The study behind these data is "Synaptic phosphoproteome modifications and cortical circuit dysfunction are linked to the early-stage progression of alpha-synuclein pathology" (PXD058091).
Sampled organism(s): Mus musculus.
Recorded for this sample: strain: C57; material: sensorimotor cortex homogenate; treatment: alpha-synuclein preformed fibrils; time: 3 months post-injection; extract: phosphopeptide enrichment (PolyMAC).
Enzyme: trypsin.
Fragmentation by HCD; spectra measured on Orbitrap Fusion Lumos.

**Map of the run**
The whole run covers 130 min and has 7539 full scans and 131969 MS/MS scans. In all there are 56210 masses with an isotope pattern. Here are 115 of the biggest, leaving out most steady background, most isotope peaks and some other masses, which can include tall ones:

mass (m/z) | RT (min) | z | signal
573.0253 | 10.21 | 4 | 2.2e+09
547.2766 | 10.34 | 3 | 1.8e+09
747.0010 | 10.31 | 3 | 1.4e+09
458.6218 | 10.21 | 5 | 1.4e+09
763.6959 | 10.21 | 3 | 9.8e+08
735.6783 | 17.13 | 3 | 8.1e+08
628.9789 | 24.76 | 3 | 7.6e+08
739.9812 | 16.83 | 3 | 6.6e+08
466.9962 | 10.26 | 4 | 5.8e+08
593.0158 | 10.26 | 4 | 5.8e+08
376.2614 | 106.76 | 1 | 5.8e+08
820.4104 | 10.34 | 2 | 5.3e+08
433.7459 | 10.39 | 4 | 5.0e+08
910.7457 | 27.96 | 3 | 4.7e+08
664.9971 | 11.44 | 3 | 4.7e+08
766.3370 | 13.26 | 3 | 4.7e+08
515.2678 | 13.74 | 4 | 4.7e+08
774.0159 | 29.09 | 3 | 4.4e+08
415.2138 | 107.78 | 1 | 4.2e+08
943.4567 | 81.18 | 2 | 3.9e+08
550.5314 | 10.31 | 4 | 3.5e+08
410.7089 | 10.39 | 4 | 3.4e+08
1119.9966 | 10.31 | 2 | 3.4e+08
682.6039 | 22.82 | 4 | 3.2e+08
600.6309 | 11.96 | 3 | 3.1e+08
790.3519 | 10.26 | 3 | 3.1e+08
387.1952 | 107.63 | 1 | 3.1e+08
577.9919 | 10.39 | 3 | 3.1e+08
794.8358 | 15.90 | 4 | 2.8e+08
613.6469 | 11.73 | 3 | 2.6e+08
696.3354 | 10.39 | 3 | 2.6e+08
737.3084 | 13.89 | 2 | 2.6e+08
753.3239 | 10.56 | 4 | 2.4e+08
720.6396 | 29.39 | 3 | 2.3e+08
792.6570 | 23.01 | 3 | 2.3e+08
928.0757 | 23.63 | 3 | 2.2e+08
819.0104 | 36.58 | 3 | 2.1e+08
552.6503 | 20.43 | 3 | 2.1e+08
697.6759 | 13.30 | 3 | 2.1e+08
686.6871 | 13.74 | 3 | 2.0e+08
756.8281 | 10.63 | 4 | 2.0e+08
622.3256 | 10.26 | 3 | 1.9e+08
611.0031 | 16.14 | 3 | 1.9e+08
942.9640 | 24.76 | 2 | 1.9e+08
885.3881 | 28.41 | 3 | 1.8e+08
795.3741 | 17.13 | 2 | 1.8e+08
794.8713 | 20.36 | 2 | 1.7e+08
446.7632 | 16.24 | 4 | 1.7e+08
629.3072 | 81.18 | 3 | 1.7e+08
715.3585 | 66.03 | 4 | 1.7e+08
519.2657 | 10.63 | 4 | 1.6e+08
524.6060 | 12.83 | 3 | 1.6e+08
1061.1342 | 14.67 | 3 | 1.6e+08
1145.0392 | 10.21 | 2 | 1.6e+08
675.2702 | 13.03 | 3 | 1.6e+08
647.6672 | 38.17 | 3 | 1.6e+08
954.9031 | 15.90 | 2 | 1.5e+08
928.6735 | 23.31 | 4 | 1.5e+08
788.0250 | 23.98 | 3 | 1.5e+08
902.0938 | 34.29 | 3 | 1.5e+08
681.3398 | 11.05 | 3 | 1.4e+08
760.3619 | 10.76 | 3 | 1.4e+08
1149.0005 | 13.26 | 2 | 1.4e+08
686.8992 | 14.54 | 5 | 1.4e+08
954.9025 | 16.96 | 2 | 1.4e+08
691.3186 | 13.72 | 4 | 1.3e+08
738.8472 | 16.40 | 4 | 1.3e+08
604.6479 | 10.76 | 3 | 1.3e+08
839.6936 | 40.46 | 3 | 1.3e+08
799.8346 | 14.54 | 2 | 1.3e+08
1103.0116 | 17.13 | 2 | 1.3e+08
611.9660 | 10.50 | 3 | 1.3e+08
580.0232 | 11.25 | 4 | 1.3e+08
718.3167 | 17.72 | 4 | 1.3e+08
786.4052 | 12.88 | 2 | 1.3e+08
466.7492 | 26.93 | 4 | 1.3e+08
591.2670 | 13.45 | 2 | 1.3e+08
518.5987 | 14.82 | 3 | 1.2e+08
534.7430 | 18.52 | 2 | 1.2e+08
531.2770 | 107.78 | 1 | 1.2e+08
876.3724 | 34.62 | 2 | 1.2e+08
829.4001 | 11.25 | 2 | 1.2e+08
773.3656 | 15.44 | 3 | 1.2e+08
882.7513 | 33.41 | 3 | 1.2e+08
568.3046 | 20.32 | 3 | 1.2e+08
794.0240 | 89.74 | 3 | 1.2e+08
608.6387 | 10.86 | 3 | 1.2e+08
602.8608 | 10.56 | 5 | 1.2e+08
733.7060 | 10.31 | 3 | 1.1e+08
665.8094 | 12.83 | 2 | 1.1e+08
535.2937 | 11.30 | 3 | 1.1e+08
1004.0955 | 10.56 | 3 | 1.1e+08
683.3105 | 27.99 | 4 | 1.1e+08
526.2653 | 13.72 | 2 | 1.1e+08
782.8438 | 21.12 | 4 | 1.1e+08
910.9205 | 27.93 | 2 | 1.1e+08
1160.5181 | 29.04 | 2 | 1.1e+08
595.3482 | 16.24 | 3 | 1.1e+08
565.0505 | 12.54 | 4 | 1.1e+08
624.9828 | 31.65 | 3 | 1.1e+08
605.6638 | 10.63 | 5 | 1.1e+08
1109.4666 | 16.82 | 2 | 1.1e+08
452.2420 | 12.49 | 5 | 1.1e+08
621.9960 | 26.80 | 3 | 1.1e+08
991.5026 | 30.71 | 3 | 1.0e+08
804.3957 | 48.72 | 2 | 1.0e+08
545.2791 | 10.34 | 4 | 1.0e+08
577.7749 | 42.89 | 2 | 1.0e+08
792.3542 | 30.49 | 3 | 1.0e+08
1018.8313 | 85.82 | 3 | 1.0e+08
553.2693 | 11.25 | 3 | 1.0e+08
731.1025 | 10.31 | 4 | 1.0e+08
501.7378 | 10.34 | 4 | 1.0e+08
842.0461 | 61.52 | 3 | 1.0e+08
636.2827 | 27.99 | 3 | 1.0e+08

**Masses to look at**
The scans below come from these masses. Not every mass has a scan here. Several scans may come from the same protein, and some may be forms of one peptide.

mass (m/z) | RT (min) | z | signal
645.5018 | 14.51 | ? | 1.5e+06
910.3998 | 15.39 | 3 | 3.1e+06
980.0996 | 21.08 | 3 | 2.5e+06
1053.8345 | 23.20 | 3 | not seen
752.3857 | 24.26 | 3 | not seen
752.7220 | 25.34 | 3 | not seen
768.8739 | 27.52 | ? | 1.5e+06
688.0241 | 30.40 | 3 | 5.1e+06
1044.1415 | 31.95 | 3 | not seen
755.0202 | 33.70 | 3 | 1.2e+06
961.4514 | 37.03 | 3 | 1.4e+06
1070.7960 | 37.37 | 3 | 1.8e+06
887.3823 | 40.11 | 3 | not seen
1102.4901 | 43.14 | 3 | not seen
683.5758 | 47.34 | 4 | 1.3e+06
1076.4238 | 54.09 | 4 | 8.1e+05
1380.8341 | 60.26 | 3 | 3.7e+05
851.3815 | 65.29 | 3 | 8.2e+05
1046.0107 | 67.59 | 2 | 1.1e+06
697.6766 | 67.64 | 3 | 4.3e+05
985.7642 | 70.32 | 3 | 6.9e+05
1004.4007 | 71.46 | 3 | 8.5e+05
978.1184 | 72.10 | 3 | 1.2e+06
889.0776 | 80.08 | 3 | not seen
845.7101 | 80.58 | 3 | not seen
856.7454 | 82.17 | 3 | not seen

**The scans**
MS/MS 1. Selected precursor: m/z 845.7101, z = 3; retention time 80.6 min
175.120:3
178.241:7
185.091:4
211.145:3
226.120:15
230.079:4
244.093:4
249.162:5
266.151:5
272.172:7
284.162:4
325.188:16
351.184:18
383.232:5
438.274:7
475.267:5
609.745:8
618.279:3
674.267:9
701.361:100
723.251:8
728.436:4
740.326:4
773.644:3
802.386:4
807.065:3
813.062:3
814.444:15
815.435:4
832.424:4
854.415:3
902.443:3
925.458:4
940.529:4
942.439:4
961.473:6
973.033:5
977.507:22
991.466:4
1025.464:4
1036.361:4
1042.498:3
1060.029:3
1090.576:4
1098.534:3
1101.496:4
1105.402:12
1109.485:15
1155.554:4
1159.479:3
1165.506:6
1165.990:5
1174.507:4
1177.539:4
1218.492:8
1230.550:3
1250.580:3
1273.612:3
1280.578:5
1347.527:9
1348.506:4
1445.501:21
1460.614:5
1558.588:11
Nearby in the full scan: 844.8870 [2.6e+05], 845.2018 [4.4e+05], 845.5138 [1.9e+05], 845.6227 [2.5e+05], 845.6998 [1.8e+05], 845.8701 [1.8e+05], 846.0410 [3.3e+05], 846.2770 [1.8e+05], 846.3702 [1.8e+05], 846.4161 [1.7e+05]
Explained peaks: 175.120 y1 | 475.267 y4 | 701.361 y6 | 351.184 y6^2+ | 814.444 y7 | 977.507 y8 | 1090.576 y9 | 1036.361 b9 | 1445.501 b12 | 723.251 b12^2+ | 1558.588 b13 | 1105.402 b10-H3PO4 | 1218.492 b11-H3PO4 | 609.745 b11-H3PO4^2+ | 1347.527 b12-H3PO4 | 674.267 b12-H3PO4^2+ | 1460.614 b13-H3PO4 | 211.145 internal-IP
Proposed sequence: [-17.0265]-QNS[+79.9663]ATERADS[+79.9663]IEIYIPEAQTR
Certainty: medium
Alternative assignments: [-17.0265]-QNSAT[+79.9663]ERADS[+79.9663]IEIYIPEAQTR, very low; [-17.0265]-QNS[+79.9663]AT[+79.9663]ERADSIEIYIPEAQTR, very low
Protein: Disks large-associated protein 2 (Dlgap2, Q8BJ42)

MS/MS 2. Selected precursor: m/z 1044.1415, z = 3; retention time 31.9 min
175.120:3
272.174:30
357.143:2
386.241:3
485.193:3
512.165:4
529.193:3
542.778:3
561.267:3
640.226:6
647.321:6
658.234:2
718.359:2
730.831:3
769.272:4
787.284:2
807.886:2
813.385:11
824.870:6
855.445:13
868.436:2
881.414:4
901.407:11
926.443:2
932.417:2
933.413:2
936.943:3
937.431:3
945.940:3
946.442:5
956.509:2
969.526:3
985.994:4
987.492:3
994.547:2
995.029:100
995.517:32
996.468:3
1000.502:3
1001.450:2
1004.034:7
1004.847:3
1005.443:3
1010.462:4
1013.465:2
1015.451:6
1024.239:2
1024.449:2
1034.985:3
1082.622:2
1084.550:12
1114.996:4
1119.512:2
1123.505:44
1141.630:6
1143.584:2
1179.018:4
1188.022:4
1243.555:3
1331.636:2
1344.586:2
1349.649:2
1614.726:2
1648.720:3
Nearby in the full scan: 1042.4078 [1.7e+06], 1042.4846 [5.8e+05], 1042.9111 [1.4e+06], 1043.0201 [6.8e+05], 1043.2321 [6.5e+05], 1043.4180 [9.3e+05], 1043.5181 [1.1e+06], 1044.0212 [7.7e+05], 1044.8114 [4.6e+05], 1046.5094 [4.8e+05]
Explained peaks: 175.120 y1 | 272.174 y2 | 647.321 y5 | 718.359 y6 | 987.492 y9 | 1084.550 y10 | 542.778 y10^2+ | 1614.726 y16 | 807.886 y16^2+ | 926.443 b9 | 1013.465 b10 | 1349.649 b14 | 1010.462 y21-H3PO4^2+ | 996.468 b10-NH3 | 1331.636 b14-H2O
Proposed sequence: AAKPC[+57.0215]PTEASPPAAS[+79.9663]PSGDSSPPATAPYDPR
Certainty: medium
Alternative assignments: AAKPC[+57.0215]PTEASPPAASPSGDSS[+79.9663]PPATAPYDPR, very low
Protein: Zinc finger CCCH domain-containing protein 4 (Zc3h4, Q6ZPZ3), if the peptide is right

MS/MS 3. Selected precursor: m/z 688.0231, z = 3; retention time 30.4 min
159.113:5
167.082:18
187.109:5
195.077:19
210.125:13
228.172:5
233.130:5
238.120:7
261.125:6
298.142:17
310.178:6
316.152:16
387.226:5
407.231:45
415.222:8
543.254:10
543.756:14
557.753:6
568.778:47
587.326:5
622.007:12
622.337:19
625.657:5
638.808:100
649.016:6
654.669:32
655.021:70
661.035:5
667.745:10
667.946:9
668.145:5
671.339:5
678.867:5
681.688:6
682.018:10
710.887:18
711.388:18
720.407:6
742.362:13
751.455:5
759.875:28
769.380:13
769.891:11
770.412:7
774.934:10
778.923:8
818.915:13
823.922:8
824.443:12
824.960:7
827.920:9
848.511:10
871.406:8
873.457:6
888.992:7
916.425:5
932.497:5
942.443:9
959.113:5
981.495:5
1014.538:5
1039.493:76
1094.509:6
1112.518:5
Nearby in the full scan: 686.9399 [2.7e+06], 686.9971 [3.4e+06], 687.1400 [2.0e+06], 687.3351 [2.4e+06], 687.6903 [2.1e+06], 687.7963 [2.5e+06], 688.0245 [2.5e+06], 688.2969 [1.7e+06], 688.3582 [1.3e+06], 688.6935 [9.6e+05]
Explained peaks: 310.178 y2 | 407.231 y3 | 759.875 y12^2+ | 823.922 y13^2+ | 873.457 y14^2+ | 625.657 y15^3+ | 981.495 y16^2+ | 654.669 y16^3+ | 187.109 b2 | 316.152 b3 | 415.222 b4 | 827.920 b14^2+ | 710.887 y12-H3PO4^2+ | 774.934 y13-H3PO4^2+ | 888.992 y15-H3PO4^2+ | 298.142 b3-H2O | 678.867 b12-H3PO4^2+ | 769.380 b13-H2O^2+ | 778.923 b14-H3PO4^2+ | 818.915 b14-H2O^2+ | 159.113 a2 | 387.226 a4 | 681.688 prec-H2O^3+ | 682.018 prec-NH3^3+ | 711.388 y12-H3PO4^2+ isotope
Proposed sequence: VSEVKPTYRNS[+79.9663]ITVPYK with an M+1 precursor
Certainty: medium
Alternative assignments: VSEVKPT[+79.9663]YRNSITVPYK with an M+1 precursor, very low
Protein: Transcriptional activator protein Pur-alpha (Pura, P42669)

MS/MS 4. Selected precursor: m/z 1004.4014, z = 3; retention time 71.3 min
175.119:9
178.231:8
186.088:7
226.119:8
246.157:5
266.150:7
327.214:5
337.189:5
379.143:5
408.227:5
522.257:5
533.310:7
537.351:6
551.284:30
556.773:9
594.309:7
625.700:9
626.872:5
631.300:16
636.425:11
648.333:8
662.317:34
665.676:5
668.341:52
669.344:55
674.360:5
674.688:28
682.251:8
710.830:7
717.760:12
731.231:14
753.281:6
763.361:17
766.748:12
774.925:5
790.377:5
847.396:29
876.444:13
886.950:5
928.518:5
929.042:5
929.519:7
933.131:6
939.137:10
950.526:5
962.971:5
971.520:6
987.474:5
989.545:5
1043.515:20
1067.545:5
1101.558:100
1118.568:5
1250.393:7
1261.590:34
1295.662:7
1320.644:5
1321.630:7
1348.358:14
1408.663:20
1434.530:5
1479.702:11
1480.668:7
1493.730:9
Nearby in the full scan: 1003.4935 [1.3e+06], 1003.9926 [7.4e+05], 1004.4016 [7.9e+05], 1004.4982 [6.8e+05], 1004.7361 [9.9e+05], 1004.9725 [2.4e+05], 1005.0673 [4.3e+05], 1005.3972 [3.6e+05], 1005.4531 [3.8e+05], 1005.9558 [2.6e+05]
Explained peaks: 175.119 y1 | 246.157 y2 | 533.310 y5 | 648.333 y6 | 763.361 y7 | 876.444 y8 | 1101.558 y10 | 551.284 y10^2+ | 1261.590 y11 | 631.300 y11^2+ | 1408.663 y12 | 1479.702 y13 | 1348.358 b11 | 674.688 b11^2+ | 731.231 b12^2+ | 766.748 b13^2+ | 327.214 y3-H2O | 987.474 y9-NH3 | 1250.393 b11-H3PO4 | 625.700 b11-H3PO4^2+ | 665.676 b11-H2O^2+ | 682.251 b12-H3PO4^2+ | 1434.530 b13-H3PO4 | 717.760 b13-H3PO4^2+ | 753.281 b14-H3PO4^2+ | 226.119 internal-PQ | 379.143 internal-AFC[+57.0215]
Proposed sequence: ATDS[+79.9663]HS[+79.9663]DSEEELAAFC[+57.0215]PQLDDSTVAR
Certainty: very low
Alternative assignments: ATDS[+79.9663]HSDS[+79.9663]EEELAAFC[+57.0215]PQLDDSTVAR, very low; ATDSHS[+79.9663]DS[+79.9663]EEELAAFC[+57.0215]PQLDDSTVAR, very low; AT[+79.9663]DSHS[+79.9663]DSEEELAAFC[+57.0215]PQLDDSTVAR, very low
Protein: Reticulophagy regulator 3 (Retreg3, Q9CQV4), if the peptide is right

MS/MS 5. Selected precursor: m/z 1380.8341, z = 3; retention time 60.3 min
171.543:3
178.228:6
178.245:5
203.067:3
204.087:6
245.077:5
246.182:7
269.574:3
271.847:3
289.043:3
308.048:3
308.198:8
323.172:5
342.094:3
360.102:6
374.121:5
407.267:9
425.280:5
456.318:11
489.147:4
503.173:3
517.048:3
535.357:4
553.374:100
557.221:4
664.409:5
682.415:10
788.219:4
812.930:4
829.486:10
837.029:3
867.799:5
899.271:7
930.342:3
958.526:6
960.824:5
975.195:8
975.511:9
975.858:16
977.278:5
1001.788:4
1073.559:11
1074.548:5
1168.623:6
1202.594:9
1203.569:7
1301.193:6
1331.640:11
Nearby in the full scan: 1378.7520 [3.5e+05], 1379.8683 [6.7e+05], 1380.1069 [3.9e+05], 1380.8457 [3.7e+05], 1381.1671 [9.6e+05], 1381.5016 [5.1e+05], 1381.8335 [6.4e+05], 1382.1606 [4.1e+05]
Explained peaks: 246.182 y2 | 456.318 y4 | 553.374 y5 | 682.415 y6 | 829.486 y7 | 958.526 y8 | 1073.559 y9 | 1202.594 y10 | 1331.640 y11 | 899.271 b7 | 664.409 y6-H2O | 557.221 b5-H3PO4 | 930.342 b8-H3PO4 | 203.067 internal-DS | 245.077 internal-ED | 308.198 internal-PPI | 342.094 internal-DED-H2O | 360.102 internal-DED | 374.121 internal-EDE | 407.267 internal-PPIV | 489.147 internal-DEDE
Proposed sequence: KEDS[+79.9663]DEDEDEEDEDDSDEDEDDEEEDEFEPPIVK
Certainty: fairly high
Alternative assignments: n/a
Protein: Nucleolin (Ncl, P09405)

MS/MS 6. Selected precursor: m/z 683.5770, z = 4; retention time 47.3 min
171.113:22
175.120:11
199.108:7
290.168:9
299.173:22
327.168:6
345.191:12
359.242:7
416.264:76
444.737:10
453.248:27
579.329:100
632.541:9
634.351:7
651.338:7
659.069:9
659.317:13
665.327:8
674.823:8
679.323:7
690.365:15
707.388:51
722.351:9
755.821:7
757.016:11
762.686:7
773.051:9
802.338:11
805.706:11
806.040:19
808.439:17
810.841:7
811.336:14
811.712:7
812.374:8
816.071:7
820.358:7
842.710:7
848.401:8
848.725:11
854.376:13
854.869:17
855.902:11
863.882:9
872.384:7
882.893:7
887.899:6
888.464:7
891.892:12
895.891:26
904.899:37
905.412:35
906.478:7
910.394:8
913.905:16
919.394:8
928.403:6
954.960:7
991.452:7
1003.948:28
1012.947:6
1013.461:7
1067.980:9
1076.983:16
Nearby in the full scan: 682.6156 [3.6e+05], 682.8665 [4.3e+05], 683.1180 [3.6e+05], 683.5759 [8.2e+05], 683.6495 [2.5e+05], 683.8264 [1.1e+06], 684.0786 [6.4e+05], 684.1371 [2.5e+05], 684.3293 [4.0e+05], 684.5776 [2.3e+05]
Explained peaks: 175.120 y1 | 359.242 y3 | 416.264 y4 | 579.329 y5 | 290.168 y5^2+ | 707.388 y6 | 808.439 y7 | 453.248 y8^2+ | 812.374 y14^2+ | 762.686 y20^3+ | 811.712 y21^3+ | 171.113 b2 | 299.173 b3 | 913.905 b16^2+ | 1012.947 b18^2+ | 1076.983 b19^2+ | 690.365 y6-NH3 | 888.464 y8-NH3 | 444.737 y8-NH3^2+ | 651.338 y12-H2O^2+ | 659.317 b7-H2O | 722.351 b13-H3PO4^2+ | 854.376 b15-H2O^2+ | 854.869 b15-NH3^2+ | 904.899 b16-H2O^2+ | 1003.948 b18-H2O^2+ | 1067.980 b19-H2O^2+ | 679.323 prec-NH3^4+ | 199.108 internal-TP | 327.168 internal-PTQ
Proposed sequence: GLQFGSSFQRHS[+79.9663]EPSTPTQYGALR
Certainty: low
Alternative assignments: GLQFGS[+79.9663]SFQRHSEPSTPTQYGALR, very low; GLQFGSS[+79.9663]FQRHSEPSTPTQYGALR, very low
Protein: Disks large-associated protein 2 (Dlgap2, Q8BJ42)

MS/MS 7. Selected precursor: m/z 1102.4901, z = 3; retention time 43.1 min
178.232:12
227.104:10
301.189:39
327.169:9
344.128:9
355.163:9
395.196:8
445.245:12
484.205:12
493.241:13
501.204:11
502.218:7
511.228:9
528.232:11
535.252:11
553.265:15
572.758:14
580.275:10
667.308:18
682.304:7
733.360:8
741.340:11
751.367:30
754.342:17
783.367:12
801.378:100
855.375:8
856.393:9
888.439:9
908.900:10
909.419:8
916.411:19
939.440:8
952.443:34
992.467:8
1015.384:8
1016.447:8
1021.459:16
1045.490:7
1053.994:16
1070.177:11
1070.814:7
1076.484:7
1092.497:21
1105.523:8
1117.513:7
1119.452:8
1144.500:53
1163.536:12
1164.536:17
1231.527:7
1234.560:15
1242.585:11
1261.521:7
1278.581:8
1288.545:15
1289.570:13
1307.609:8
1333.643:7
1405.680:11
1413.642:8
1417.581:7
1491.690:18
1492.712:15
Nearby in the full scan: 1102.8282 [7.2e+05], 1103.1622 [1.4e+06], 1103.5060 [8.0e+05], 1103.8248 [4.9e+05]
Explained peaks: 493.241 y5 | 580.275 y6 | 667.308 y7 | 754.342 y8 | 952.443 y10 | 1119.452 y11 | 1261.521 y13 | 1021.459 y11-H3PO4 | 1092.497 y12-H3PO4 | 1163.536 y13-H3PO4 | 1413.642 b16-H2O | 355.163 internal-EAGP | 1164.536 y13-H3PO4 isotope
Proposed sequence: YGVGEAGPGVETGEAGLGGGSGGGAAAS[+79.9663]PTSSSGSSSR
Certainty: fairly high
Alternative assignments: n/a
Protein: Histamine H3 receptor (Hrh3, P58406)

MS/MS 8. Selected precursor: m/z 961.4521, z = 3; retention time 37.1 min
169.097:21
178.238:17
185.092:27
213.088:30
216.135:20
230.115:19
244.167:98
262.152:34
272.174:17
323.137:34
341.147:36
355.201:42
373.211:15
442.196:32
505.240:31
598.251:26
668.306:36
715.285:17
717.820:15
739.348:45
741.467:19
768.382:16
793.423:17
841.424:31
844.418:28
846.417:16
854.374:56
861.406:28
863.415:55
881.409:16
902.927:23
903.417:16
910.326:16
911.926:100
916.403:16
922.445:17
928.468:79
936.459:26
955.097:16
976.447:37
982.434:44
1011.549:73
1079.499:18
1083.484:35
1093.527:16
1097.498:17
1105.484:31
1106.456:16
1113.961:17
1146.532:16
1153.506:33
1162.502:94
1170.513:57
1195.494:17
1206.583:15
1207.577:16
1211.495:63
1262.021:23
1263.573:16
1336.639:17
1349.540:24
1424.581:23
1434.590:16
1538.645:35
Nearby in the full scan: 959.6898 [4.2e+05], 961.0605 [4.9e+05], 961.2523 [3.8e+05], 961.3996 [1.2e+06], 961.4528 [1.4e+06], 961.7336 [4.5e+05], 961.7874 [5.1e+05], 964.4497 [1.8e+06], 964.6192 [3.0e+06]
Explained peaks: 262.152 y2 | 505.240 y4 | 668.306 y5 | 739.348 y6 | 854.374 y7 | 982.434 y8 | 1083.484 y9 | 1170.513 y10 | 741.467 b7 | 185.092 b2-H2O | 928.468 prec-H3PO4^3+
Proposed sequence: TTSKPLIS[+79.9663]VTAQSSTESTQDAYQDSR with an M+1 precursor
Certainty: very low
Alternative assignments: T[+79.9663]TSKPLISVTAQSSTESTQDAYQDSR with an M+1 precursor, very low; TT[+79.9663]SKPLISVTAQSSTESTQDAYQDSR with an M+1 precursor, very low; TTSKPLISVT[+79.9663]AQSSTESTQDAYQDSR with an M+1 precursor, very low
Protein: Disks large-associated protein 2 (Dlgap2, Q8BJ42), if the peptide is right

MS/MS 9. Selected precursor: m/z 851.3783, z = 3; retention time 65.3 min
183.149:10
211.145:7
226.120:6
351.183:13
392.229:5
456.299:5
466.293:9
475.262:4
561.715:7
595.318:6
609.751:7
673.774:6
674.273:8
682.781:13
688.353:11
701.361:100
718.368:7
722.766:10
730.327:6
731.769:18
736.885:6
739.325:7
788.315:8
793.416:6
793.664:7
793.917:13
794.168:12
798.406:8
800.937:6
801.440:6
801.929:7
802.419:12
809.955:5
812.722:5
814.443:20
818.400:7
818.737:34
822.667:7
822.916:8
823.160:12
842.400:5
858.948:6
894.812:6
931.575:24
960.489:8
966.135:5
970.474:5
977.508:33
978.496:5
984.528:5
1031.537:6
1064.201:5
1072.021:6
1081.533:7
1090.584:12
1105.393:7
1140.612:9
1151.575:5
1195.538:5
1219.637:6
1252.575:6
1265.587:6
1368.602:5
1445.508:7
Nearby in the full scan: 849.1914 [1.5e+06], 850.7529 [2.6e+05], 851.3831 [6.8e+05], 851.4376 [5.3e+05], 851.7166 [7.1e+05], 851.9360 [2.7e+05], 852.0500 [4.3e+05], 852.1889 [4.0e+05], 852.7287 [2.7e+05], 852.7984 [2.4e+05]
Explained peaks: 475.262 y4 | 701.361 y6 | 351.183 y6^2+ | 814.443 y7 | 977.508 y8 | 1090.584 y9 | 1219.637 y10 | 1072.021 y18^2+ | 731.769 b12^2+ | 788.315 b13^2+ | 960.489 y8-NH3 | 561.715 b10-H3PO4^2+ | 1445.508 b12-NH3 | 682.781 b12-H3PO4^2+ | 722.766 b12-H2O^2+ | 739.325 b13-H3PO4^2+ | 183.149 internal-IP-CO | 211.145 internal-IP
Proposed sequence: QNS[+79.9663]ATERADS[+79.9663]IEIYIPEAQTR
Certainty: medium
Alternative assignments: QNS[+79.9663]AT[+79.9663]ERADSIEIYIPEAQTR, very low; QNSAT[+79.9663]ERADS[+79.9663]IEIYIPEAQTR, very low
Protein: Disks large-associated protein 2 (Dlgap2, Q8BJ42)

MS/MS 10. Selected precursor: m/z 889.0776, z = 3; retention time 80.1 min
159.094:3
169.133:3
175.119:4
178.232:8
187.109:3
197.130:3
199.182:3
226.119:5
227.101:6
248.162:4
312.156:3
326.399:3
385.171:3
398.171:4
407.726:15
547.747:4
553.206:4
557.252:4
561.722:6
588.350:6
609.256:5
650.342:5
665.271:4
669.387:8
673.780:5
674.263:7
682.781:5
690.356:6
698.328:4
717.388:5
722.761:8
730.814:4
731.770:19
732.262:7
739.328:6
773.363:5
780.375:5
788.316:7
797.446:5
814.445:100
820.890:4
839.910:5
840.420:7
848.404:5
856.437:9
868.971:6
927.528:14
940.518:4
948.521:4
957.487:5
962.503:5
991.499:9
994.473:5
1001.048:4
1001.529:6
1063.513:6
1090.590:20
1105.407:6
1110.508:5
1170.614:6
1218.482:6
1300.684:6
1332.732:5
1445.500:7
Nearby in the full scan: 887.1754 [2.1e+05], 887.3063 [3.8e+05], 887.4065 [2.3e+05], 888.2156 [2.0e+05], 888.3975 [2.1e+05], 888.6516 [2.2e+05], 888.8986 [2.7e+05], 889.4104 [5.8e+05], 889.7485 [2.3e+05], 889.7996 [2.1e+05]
Explained peaks: 588.350 y5 | 717.388 y6 | 814.445 y7 | 407.726 y7^2+ | 927.528 y8 | 1090.590 y9 | 1332.732 y11 | 731.770 b12^2+ | 788.316 b13^2+ | 561.722 b10-H3PO4^2+ | 1445.500 b12-NH3 | 682.781 b12-H3PO4^2+ | 722.761 b12-H2O^2+ | 739.328 b13-H3PO4^2+ | 227.101 internal-PE
Proposed sequence: QNS[+79.9663]ATERADS[+79.9663]IEIYIPEAQTRL
Certainty: medium
Alternative assignments: QNSAT[+79.9663]ERADS[+79.9663]IEIYIPEAQTRL, very low; QNS[+79.9663]AT[+79.9663]ERADSIEIYIPEAQTRL, very low
Protein: Disks large-associated protein 2 (Dlgap2, Q8BJ42)

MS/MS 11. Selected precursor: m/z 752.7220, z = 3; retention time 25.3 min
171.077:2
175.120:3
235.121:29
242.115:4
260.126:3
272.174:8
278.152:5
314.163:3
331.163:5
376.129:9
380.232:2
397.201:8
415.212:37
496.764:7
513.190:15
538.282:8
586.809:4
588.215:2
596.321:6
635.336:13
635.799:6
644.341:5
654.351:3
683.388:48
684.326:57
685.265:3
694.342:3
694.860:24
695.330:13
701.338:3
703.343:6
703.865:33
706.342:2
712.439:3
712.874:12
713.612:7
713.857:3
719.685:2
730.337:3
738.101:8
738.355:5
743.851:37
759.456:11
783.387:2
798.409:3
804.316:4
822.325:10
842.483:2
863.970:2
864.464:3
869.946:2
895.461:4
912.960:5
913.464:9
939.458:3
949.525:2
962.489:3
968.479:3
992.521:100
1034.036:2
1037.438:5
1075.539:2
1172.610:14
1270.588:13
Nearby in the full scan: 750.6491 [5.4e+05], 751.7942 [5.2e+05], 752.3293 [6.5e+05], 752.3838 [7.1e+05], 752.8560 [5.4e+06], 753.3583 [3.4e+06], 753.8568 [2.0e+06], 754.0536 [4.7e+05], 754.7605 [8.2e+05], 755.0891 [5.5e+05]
Explained peaks: 175.120 y1 | 272.174 y2 | 759.456 y7 | 380.232 y7^2+ | 912.960 y15^2+ | 962.489 y16^2+ | 260.126 b3 | 331.163 b4 | 863.970 y15-H3PO4^2+ | 1075.539 y19-NH3^2+ | 171.077 b2-H2O | 242.115 b3-H2O | 864.464 y15-H3PO4^2+ isotope | 913.464 y15^2+ isotope
Proposed sequence: STAAVSYTNYKKT[+79.9663]PPPVPPR with an M+2 precursor
Certainty: low
Alternative assignments: STAAVS[+79.9663]YTNYKKTPPPVPPR with an M+2 precursor, very low
Protein: Disks large-associated protein 2 (Dlgap2, Q8BJ42), if the peptide is right

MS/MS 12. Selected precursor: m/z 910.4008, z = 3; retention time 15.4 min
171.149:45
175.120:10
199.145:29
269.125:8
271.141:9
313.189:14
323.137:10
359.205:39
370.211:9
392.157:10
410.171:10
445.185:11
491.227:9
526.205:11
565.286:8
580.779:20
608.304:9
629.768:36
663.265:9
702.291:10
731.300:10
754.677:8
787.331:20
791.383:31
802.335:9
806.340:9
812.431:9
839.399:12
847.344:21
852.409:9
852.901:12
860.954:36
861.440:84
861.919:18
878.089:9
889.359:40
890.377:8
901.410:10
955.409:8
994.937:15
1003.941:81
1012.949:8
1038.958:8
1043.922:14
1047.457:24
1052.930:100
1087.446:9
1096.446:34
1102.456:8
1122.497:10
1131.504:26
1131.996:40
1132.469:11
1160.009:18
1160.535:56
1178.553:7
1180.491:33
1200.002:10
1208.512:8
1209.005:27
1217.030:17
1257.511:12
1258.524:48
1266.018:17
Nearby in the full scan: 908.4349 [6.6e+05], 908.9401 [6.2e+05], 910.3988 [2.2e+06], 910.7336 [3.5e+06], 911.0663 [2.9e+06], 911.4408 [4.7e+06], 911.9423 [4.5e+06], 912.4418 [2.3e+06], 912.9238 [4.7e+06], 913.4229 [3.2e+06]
Explained peaks: 175.120 y1 | 359.205 y3 | 526.205 y4 | 663.265 y5 | 889.359 y7 | 445.185 y7^2+ | 1258.524 y11 | 629.768 y11^2+ | 1052.930 y19^2+ | 1096.446 y20^2+ | 1180.491 y22^2+ | 1209.005 y23^2+ | 806.340 y23^3+ | 1266.018 y24^2+ | 199.145 b2 | 313.189 b3 | 370.211 b4 | 565.286 y5-H3PO4 | 791.383 y7-H3PO4 | 580.779 y11-H3PO4^2+ | 955.409 y18-H3PO4^2+ | 1003.941 y19-H3PO4^2+ | 1043.922 y19-H2O^2+ | 1047.457 y20-H3PO4^2+ | 1087.446 y20-H2O^2+ | 1131.504 y22-H3PO4^2+ | 1160.009 y23-H3PO4^2+ | 1200.002 y23-H2O^2+ | 1217.030 y24-H3PO4^2+ | 1257.511 y24-NH3^2+ | 608.304 b7-NH3 | 171.149 a2 | 269.125 internal-NGP | 271.141 internal-VNG
Proposed sequence: VVNGPASPSESTSEEPGSQPEHS[+79.9663]PSR
Certainty: high
Alternative assignments: n/a
Protein: Kinase non-catalytic C-lobe domain-containing protein 1 (Kndc1, Q0KK55)

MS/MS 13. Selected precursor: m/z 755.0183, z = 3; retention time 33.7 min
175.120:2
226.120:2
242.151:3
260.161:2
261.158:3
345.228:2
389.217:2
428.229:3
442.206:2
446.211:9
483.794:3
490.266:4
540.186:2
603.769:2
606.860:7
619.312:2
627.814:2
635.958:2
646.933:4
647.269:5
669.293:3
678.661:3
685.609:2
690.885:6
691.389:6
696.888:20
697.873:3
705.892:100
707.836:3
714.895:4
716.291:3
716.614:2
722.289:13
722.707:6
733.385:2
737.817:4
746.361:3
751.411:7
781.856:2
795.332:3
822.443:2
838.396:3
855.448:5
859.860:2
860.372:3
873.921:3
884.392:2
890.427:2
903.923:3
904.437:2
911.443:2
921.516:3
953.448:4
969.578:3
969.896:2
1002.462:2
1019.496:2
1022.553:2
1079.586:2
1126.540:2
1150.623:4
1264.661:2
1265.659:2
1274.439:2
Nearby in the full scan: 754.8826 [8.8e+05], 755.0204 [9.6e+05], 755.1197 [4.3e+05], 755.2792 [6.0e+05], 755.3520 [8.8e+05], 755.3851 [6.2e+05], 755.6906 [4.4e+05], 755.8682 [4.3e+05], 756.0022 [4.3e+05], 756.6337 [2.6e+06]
Explained peaks: 260.161 y2 | 751.411 y7 | 911.443 y8 | 1126.540 y10 | 884.392 b15^2+ | 1002.462 b17^2+ | 242.151 y2-H2O | 855.448 b7-H3PO4 | 428.229 b7-H3PO4^2+ | 603.769 b10-H2O^2+ | 627.814 b11-H3PO4^2+ | 707.836 b12-H3PO4^2+ | 903.923 b16-H3PO4^2+ | 953.448 b17-H3PO4^2+
Proposed sequence: KRQPEFS[+79.9663]PSSQC[+57.0215]PSAHVQL
Certainty: fairly high
Alternative assignments: n/a
Protein: Isoform 2 of Metabotropic glutamate receptor 1 (Grm1, P97772-2)

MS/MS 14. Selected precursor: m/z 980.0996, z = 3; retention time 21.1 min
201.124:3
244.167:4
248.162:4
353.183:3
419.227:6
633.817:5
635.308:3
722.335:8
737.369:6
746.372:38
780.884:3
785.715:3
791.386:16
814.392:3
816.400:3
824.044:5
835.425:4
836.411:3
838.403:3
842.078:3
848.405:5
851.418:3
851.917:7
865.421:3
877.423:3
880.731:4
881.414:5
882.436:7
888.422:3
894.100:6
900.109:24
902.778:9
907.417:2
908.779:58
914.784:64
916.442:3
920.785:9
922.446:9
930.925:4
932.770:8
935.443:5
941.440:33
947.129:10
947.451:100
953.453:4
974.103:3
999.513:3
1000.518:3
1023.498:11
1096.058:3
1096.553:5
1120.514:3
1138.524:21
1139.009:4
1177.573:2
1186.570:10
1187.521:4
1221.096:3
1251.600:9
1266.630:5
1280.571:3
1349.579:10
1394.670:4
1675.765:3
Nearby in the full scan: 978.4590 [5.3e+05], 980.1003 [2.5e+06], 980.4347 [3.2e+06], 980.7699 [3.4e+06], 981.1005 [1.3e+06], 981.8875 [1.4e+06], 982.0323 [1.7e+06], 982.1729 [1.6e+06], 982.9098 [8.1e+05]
Explained peaks: 248.162 y2 | 419.227 y4 | 635.308 y6 | 722.335 y7 | 835.425 y8 | 922.446 y9 | 1023.498 y10 | 1138.524 y11 | 1266.630 y12 | 633.817 y12^2+ | 1394.670 y14 | 746.372 y15^2+ | 201.124 b2 | 1280.571 b12 | 1120.514 y11-H2O | 737.369 y15-H2O^2+ | 780.884 y16-H3PO4^2+ | 816.400 y17-H3PO4^2+ | 851.917 y18-H3PO4^2+ | 916.442 y19-H3PO4^2+ | 1186.570 y24-H3PO4^2+ | 1349.579 b13-H3PO4 | 1187.521 b23-NH3^2+ | 947.451 prec-H3PO4^3+ | 974.103 prec-H2O^3+
Proposed sequence: LSTS[+79.9663]PATRDEAAS[+79.9663]PGAKDTSLSSEGNTK
Certainty: fairly high
Alternative assignments: LST[+79.9663]SPATRDEAAS[+79.9663]PGAKDTSLSSEGNTK, very low
Protein: Transcription factor 20 (Tcf20, Q9EPQ8)

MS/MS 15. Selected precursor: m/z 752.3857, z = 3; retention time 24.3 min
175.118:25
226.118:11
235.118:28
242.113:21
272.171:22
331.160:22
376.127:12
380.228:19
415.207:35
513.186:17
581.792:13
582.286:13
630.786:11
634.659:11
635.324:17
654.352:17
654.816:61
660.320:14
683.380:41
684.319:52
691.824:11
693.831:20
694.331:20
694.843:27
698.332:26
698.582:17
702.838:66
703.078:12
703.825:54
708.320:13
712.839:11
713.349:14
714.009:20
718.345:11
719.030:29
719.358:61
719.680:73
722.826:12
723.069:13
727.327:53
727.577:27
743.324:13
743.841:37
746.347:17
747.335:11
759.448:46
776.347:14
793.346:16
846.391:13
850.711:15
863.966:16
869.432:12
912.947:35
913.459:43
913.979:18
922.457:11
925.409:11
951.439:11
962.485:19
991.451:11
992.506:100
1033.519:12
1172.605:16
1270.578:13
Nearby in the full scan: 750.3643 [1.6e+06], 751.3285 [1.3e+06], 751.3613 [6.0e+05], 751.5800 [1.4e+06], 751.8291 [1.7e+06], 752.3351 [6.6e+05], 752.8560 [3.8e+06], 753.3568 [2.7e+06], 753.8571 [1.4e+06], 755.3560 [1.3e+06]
Explained peaks: 175.118 y1 | 272.171 y2 | 759.448 y7 | 380.228 y7^2+ | 869.432 y14^2+ | 912.947 y15^2+ | 962.485 y16^2+ | 1033.519 y18^2+ | 331.160 b4 | 922.457 y8-H2O | 863.966 y15-H3PO4^2+ | 242.113 b3-H2O
Proposed sequence: STAAVSYTNYKKT[+79.9663]PPPVPPR with an M+1 precursor
Certainty: low
Alternative assignments: STAAVSYTNY[+79.9663]KKTPPPVPPR with an M+1 precursor, very low; STAAVSY[+79.9663]TNYKKTPPPVPPR with an M+1 precursor, very low
Protein: Disks large-associated protein 2 (Dlgap2, Q8BJ42)

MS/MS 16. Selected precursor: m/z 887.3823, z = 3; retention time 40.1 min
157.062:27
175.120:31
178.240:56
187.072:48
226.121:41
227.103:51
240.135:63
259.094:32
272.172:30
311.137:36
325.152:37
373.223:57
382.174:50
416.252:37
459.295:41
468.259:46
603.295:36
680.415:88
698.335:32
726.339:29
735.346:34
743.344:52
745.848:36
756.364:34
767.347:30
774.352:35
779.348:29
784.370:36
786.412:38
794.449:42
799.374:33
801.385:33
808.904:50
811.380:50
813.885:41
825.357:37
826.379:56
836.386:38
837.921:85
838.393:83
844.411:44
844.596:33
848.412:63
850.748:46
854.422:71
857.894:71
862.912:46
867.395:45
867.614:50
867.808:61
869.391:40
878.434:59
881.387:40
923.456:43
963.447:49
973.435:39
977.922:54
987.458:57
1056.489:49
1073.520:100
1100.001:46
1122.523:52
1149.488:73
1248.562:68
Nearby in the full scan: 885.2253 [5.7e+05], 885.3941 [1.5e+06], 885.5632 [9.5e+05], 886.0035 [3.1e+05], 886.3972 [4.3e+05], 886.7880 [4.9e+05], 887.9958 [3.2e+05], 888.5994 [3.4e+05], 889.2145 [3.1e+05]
Explained peaks: no ion series assigned
Proposed sequence: unassigned

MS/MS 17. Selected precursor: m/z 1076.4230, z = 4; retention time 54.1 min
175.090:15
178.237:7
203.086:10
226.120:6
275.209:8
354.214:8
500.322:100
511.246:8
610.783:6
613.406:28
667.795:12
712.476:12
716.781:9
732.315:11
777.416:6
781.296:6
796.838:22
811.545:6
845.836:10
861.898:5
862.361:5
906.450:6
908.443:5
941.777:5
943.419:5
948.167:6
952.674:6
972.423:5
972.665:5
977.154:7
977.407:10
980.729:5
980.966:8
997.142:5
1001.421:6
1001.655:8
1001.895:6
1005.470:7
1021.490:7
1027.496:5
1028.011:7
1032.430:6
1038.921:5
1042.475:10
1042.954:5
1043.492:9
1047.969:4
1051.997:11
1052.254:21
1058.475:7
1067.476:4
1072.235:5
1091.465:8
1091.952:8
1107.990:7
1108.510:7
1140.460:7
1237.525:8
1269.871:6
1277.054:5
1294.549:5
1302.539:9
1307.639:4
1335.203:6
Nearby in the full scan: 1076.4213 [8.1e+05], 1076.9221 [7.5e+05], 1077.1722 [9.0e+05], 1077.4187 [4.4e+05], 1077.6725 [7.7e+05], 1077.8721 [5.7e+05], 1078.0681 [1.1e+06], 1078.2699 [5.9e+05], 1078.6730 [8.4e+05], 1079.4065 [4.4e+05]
Explained peaks: 275.209 y2 | 500.322 y4 | 613.406 y5 | 712.476 y6 | 811.545 y7 | 1140.460 y19^2+ | 203.086 b2 | 1091.465 y19-H3PO4^2+ | 175.090 a2 | 354.214 internal-PQK
Proposed sequence: MAPPPKEVEEDS[+79.9663]EDEEMSEDEDDS[+79.9663]S[+79.9663]GEEEVVIPQKK
Certainty: very low
Alternative assignments: MAPPPKEVEEDS[+79.9663]EDEEMS[+79.9663]EDEDDS[+79.9663]SGEEEVVIPQKK, very low; MAPPPKEVEEDS[+79.9663]EDEEMS[+79.9663]EDEDDSS[+79.9663]GEEEVVIPQKK, very low
Protein: Nucleolin (Ncl, P09405), if the peptide is right

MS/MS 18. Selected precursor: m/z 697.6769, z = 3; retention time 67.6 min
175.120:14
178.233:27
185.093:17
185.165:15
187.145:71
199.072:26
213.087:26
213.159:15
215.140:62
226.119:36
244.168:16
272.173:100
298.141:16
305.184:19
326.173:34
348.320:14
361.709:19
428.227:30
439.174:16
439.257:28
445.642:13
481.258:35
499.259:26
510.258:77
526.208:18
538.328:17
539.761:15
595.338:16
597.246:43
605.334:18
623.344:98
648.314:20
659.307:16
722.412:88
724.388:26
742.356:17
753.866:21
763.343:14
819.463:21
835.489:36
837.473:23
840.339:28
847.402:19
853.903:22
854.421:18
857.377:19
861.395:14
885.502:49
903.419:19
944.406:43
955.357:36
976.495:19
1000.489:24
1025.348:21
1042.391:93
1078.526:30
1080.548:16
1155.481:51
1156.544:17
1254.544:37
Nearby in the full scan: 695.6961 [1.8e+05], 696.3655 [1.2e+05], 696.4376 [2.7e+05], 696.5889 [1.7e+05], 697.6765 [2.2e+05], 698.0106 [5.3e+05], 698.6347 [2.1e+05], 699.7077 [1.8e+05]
Explained peaks: 175.120 y1 | 272.173 y2 | 439.174 y3 | 526.208 y4 | 597.246 y5 | 840.339 y7 | 955.357 y8 | 1042.391 y9 | 1155.481 y10 | 1254.544 y11 | 215.140 b2 | 724.388 b7 | 837.473 b8 | 428.227 y4-H3PO4 | 499.259 y5-H3PO4 | 742.356 y7-H3PO4 | 857.377 y8-H3PO4 | 944.406 y9-H3PO4 | 1025.348 y9-NH3 | 1156.544 y11-H3PO4 | 819.463 b8-H2O | 187.145 a2 | 185.093 internal-PS | 185.165 internal-IV-CO | 213.087 internal-PD | 213.159 internal-IV | 326.173 internal-PDI | 439.257 internal-PDII | 510.258 internal-PSPDI | 538.328 internal-PDIIV | 623.344 internal-PSPDII
Proposed sequence: LTPSPDIIVLSDNEASS[+79.9663]PR
Certainty: fairly high
Alternative assignments: n/a
Protein: Transcriptional repressor p66-beta (Gatad2b, Q8VHR5)

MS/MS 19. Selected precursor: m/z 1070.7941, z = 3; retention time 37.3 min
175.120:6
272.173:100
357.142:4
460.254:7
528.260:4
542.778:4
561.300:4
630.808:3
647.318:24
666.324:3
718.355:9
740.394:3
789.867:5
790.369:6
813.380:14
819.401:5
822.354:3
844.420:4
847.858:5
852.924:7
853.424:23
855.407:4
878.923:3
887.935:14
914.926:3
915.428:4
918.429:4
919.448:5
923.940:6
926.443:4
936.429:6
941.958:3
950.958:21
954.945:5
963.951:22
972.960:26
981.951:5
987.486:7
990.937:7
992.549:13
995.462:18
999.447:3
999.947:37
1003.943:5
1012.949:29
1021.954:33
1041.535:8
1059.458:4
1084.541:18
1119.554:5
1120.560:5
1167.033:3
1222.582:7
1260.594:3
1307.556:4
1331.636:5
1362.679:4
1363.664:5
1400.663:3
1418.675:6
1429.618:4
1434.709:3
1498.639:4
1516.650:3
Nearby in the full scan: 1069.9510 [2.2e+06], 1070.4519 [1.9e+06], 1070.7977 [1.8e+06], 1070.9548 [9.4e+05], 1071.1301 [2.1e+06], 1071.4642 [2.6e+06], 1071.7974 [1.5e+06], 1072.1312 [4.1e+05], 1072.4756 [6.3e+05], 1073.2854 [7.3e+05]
Explained peaks: 175.120 y1 | 272.173 y2 | 647.318 y5 | 718.355 y6 | 819.401 y7 | 987.486 y9 | 1084.541 y10 | 542.778 y10^2+ | 847.858 y16^2+ | 1059.458 y21^2+ | 528.260 b5 | 855.407 b8 | 926.443 b9 | 1429.618 b14 | 1516.650 b15 | 995.462 b10-H3PO4 | 1260.594 b13-H3PO4 | 630.808 b13-H3PO4^2+ | 1331.636 b14-H3PO4 | 666.324 b14-H3PO4^2+ | 1418.675 b15-H3PO4 | 1498.639 b15-H2O | 357.142 internal-PSGD
Proposed sequence: AAKPC[+57.0215]PTEAS[+79.9663]PPAASPSGDSS[+79.9663]PPATAPYDPR
Certainty: low
Alternative assignments: AAKPC[+57.0215]PTEAS[+79.9663]PPAASPSGDS[+79.9663]SPPATAPYDPR, very low; AAKPC[+57.0215]PTEAS[+79.9663]PPAASPS[+79.9663]GDSSPPATAPYDPR, very low
Protein: Zinc finger CCCH domain-containing protein 4 (Zc3h4, Q6ZPZ3)

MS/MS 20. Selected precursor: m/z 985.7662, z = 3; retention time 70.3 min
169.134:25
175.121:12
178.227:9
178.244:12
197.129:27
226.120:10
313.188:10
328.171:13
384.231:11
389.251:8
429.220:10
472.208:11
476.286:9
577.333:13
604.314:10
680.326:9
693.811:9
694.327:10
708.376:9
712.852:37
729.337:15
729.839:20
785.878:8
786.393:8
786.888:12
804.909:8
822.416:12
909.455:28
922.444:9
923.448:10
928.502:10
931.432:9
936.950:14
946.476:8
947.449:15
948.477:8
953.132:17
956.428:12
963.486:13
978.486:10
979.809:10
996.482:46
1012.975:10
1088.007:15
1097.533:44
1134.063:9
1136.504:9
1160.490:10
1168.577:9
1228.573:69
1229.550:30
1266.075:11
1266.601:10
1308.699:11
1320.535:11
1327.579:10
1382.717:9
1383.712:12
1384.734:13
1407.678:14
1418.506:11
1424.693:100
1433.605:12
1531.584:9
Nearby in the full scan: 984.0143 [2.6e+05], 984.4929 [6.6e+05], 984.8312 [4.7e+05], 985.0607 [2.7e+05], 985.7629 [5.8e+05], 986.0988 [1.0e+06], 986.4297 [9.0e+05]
Explained peaks: 175.121 y1 | 389.251 y3 | 476.286 y4 | 577.333 y5 | 708.376 y6 | 822.416 y7 | 909.455 y8 | 996.482 y9 | 1097.533 y10 | 1228.573 y11 | 1424.693 y13 | 712.852 y13^2+ | 313.188 b3 | 384.231 b4 | 604.314 b6 | 1418.506 b12 | 1531.584 b13 | 978.486 y9-H2O | 1407.678 y13-NH3 | 1160.490 b11-H3PO4 | 1320.535 b12-H3PO4 | 1433.605 b13-H3PO4 | 169.134 internal-PV-CO | 197.129 internal-PV | 328.171 internal-PVM | 429.220 internal-PVMT
Proposed sequence: AIQAGYS[+79.9663]QDDEC[+57.0215]IPVMTSSNMTSTIR
Certainty: high
Alternative assignments: n/a
Protein: Disks large-associated protein 2 (Dlgap2, Q8BJ42)

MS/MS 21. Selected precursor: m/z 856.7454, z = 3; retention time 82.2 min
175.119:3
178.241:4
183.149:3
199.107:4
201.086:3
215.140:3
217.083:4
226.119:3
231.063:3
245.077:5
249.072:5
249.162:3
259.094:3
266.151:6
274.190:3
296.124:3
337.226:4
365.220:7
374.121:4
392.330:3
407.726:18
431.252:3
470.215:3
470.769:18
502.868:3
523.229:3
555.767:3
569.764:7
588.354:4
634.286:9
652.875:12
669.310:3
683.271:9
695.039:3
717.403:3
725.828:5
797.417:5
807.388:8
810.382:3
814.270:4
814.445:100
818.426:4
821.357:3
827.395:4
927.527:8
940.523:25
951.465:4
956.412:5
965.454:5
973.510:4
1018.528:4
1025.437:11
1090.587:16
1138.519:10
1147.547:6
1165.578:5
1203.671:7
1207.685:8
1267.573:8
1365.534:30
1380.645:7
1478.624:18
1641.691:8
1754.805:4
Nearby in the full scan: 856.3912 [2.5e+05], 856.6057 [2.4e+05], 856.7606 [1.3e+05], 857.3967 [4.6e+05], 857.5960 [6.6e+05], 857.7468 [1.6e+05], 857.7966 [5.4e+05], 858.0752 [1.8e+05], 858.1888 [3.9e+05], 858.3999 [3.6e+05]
Explained peaks: 588.354 y5 | 717.403 y6 | 814.445 y7 | 407.726 y7^2+ | 927.527 y8 | 1090.587 y9 | 1203.671 y10 | 956.412 b9 | 1365.534 b12 | 683.271 b12^2+ | 1478.624 b13 | 1641.691 b14 | 821.357 b14^2+ | 797.417 y7-NH3 | 1025.437 b10-H3PO4 | 1138.519 b11-H3PO4 | 569.764 b11-H3PO4^2+ | 1267.573 b12-H3PO4 | 634.286 b12-H3PO4^2+ | 1380.645 b13-H3PO4 | 201.086 internal-EA
Proposed sequence: [-17.0265]-QNSATERADS[+79.9663]IEIYIPEAQTRL
Certainty: fairly high
Alternative assignments: n/a
Protein: Disks large-associated protein 2 (Dlgap2, Q8BJ42)

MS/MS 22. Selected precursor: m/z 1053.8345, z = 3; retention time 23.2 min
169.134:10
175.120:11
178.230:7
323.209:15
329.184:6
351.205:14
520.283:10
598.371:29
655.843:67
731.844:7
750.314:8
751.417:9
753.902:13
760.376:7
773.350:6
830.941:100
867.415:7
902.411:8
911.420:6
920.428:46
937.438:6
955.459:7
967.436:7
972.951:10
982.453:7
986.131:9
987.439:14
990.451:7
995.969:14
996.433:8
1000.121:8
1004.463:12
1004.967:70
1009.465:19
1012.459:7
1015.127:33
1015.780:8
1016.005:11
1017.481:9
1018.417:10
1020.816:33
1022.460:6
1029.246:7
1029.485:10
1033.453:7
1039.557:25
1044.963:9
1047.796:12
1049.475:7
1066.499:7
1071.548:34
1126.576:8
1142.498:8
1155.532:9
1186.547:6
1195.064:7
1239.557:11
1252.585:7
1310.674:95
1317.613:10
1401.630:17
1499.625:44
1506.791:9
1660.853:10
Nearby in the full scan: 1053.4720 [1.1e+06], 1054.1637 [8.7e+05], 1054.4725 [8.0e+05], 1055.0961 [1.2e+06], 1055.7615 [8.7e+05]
Explained peaks: 175.120 y1 | 598.371 y5 | 1039.557 y9 | 520.283 y9^2+ | 1310.674 y12 | 655.843 y12^2+ | 1506.791 y14 | 753.902 y14^2+ | 830.941 y16^2+ | 1071.548 y21^2+ | 1499.625 b15 | 750.314 b15^2+ | 920.428 b10-H3PO4 | 1017.481 b11-H3PO4 | 1401.630 b15-H3PO4 | 351.205 internal-PGPV
Proposed sequence: YGGSVGSRSS[+79.9663]PPATDPGPVPSSPSQEPPTKR
Certainty: very low
Alternative assignments: YGGS[+79.9663]VGSRSSPPATDPGPVPSSPSQEPPTKR, very low; YGGSVGS[+79.9663]RSSPPATDPGPVPSSPSQEPPTKR, very low; YGGSVGSRS[+79.9663]SPPATDPGPVPSSPSQEPPTKR, very low
Protein: UBX domain-containing protein 1 (Ubxn1, Q922Y1)

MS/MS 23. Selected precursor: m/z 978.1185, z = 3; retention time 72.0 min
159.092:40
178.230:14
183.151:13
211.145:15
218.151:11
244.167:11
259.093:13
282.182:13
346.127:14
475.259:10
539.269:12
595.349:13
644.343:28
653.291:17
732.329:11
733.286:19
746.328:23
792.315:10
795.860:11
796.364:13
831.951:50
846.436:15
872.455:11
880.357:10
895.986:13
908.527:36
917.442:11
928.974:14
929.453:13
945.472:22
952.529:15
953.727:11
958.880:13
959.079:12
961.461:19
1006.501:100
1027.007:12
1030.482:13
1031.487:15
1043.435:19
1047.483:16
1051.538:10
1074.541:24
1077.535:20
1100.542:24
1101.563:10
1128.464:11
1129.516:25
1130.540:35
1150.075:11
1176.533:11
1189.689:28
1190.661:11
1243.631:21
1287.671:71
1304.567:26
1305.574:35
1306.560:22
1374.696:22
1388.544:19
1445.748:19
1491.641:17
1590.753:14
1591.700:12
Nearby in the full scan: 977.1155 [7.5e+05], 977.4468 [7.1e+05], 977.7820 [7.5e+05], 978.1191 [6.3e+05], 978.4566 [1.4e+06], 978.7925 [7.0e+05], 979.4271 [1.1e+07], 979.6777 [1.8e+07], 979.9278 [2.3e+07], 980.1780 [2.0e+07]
Explained peaks: 244.167 y2 | 1006.501 y9 | 1077.535 y10 | 539.269 y10^2+ | 1287.671 y12 | 644.343 y12^2+ | 1374.696 y13 | 1445.748 y14 | 945.472 y18^2+ | 1027.007 y19^2+ | 1100.542 y20^2+ | 1150.075 y21^2+ | 733.286 b7 | 880.357 b8 | 1043.435 b9 | 1388.544 b12 | 908.527 y9-H3PO4 | 1189.689 y12-H3PO4 | 595.349 y12-H3PO4^2+ | 1051.538 y20-H3PO4^2+ | 282.182 internal-PLA | 346.127 internal-SEE
Proposed sequence: AGSEEC[+57.0215]VFYTDEVASPLAPDLAKAS[+79.9663]PK
Certainty: fairly high
Alternative assignments: n/a
Protein: Protein MTSS 2 (Mtss2, Q6P9S0)

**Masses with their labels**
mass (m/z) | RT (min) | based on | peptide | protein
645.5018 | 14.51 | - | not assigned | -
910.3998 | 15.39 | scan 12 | VVNGPASPSESTSEEPGSQPEHS[+79.9663]PSR | Kndc1
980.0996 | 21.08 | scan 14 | LSTS[+79.9663]PATRDEAAS[+79.9663]PGAKDTSLSSEGNTK (site uncertain) | Tcf20
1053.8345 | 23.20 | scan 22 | YGGSVGSRSS[+79.9663]PPATDPGPVPSSPSQEPPTKR (site uncertain) | Ubxn1
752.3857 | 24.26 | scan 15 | STAAVSYTNYKKT[+79.9663]PPPVPPR with an M+1 precursor (site uncertain) | Dlgap2
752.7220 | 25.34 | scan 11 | STAAVSYTNYKKT[+79.9663]PPPVPPR with an M+2 precursor (uncertain) | Dlgap2, if the peptide is right
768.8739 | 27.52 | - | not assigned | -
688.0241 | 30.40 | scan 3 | VSEVKPTYRNS[+79.9663]ITVPYK with an M+1 precursor (site uncertain) | Pura
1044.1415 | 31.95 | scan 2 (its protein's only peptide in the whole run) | AAKPC[+57.0215]PTEASPPAAS[+79.9663]PSGDSSPPATAPYDPR (uncertain) | Zc3h4, if the peptide is right (rests on one peptide)
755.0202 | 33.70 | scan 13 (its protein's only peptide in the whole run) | KRQPEFS[+79.9663]PSSQC[+57.0215]PSAHVQL | Grm1 (rests on one peptide)
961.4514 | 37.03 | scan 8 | TTSKPLIS[+79.9663]VTAQSSTESTQDAYQDSR with an M+1 precursor (only a guess) | Dlgap2, if the peptide is right
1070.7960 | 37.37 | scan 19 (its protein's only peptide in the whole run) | AAKPC[+57.0215]PTEAS[+79.9663]PPAASPSGDSS[+79.9663]PPATAPYDPR (site uncertain) | Zc3h4 (rests on one peptide)
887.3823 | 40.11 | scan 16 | not assigned | -
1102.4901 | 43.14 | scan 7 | YGVGEAGPGVETGEAGLGGGSGGGAAAS[+79.9663]PTSSSGSSSR | Hrh3
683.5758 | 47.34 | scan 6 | GLQFGSSFQRHS[+79.9663]EPSTPTQYGALR (site uncertain) | Dlgap2
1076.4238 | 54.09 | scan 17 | MAPPPKEVEEDS[+79.9663]EDEEMSEDEDDS[+79.9663]S[+79.9663]GEEEVVIPQKK (only a guess) | Ncl, if the peptide is right
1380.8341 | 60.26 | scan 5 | KEDS[+79.9663]DEDEDEEDEDDSDEDEDDEEEDEFEPPIVK | Ncl
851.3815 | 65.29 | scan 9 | QNS[+79.9663]ATERADS[+79.9663]IEIYIPEAQTR (site uncertain) | Dlgap2
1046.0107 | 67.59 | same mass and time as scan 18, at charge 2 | LTPSPDIIVLSDNEASS[+79.9663]PR | Gatad2b
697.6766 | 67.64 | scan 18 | LTPSPDIIVLSDNEASS[+79.9663]PR | Gatad2b
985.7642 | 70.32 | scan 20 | AIQAGYS[+79.9663]QDDEC[+57.0215]IPVMTSSNMTSTIR | Dlgap2
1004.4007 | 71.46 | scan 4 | ATDS[+79.9663]HS[+79.9663]DSEEELAAFC[+57.0215]PQLDDSTVAR (only a guess) | Retreg3, if the peptide is right
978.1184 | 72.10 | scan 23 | AGSEEC[+57.0215]VFYTDEVASPLAPDLAKAS[+79.9663]PK | Mtss2
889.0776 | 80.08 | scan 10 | QNS[+79.9663]ATERADS[+79.9663]IEIYIPEAQTRL (site uncertain) | Dlgap2
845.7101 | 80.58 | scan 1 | [-17.0265]-QNS[+79.9663]ATERADS[+79.9663]IEIYIPEAQTR (site uncertain) | Dlgap2
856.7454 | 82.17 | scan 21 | [-17.0265]-QNSATERADS[+79.9663]IEIYIPEAQTRL | Dlgap2

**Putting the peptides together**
- Scans 1, 6, 9, 10, 15, 20 and 21: 5 peptides of Disks large-associated protein 2 (Dlgap2, Q8BJ42). These scans cover residues 578-623, 800-823 and 1038-1059 of its 1059 residues. Scans 8 and 11 may belong here too.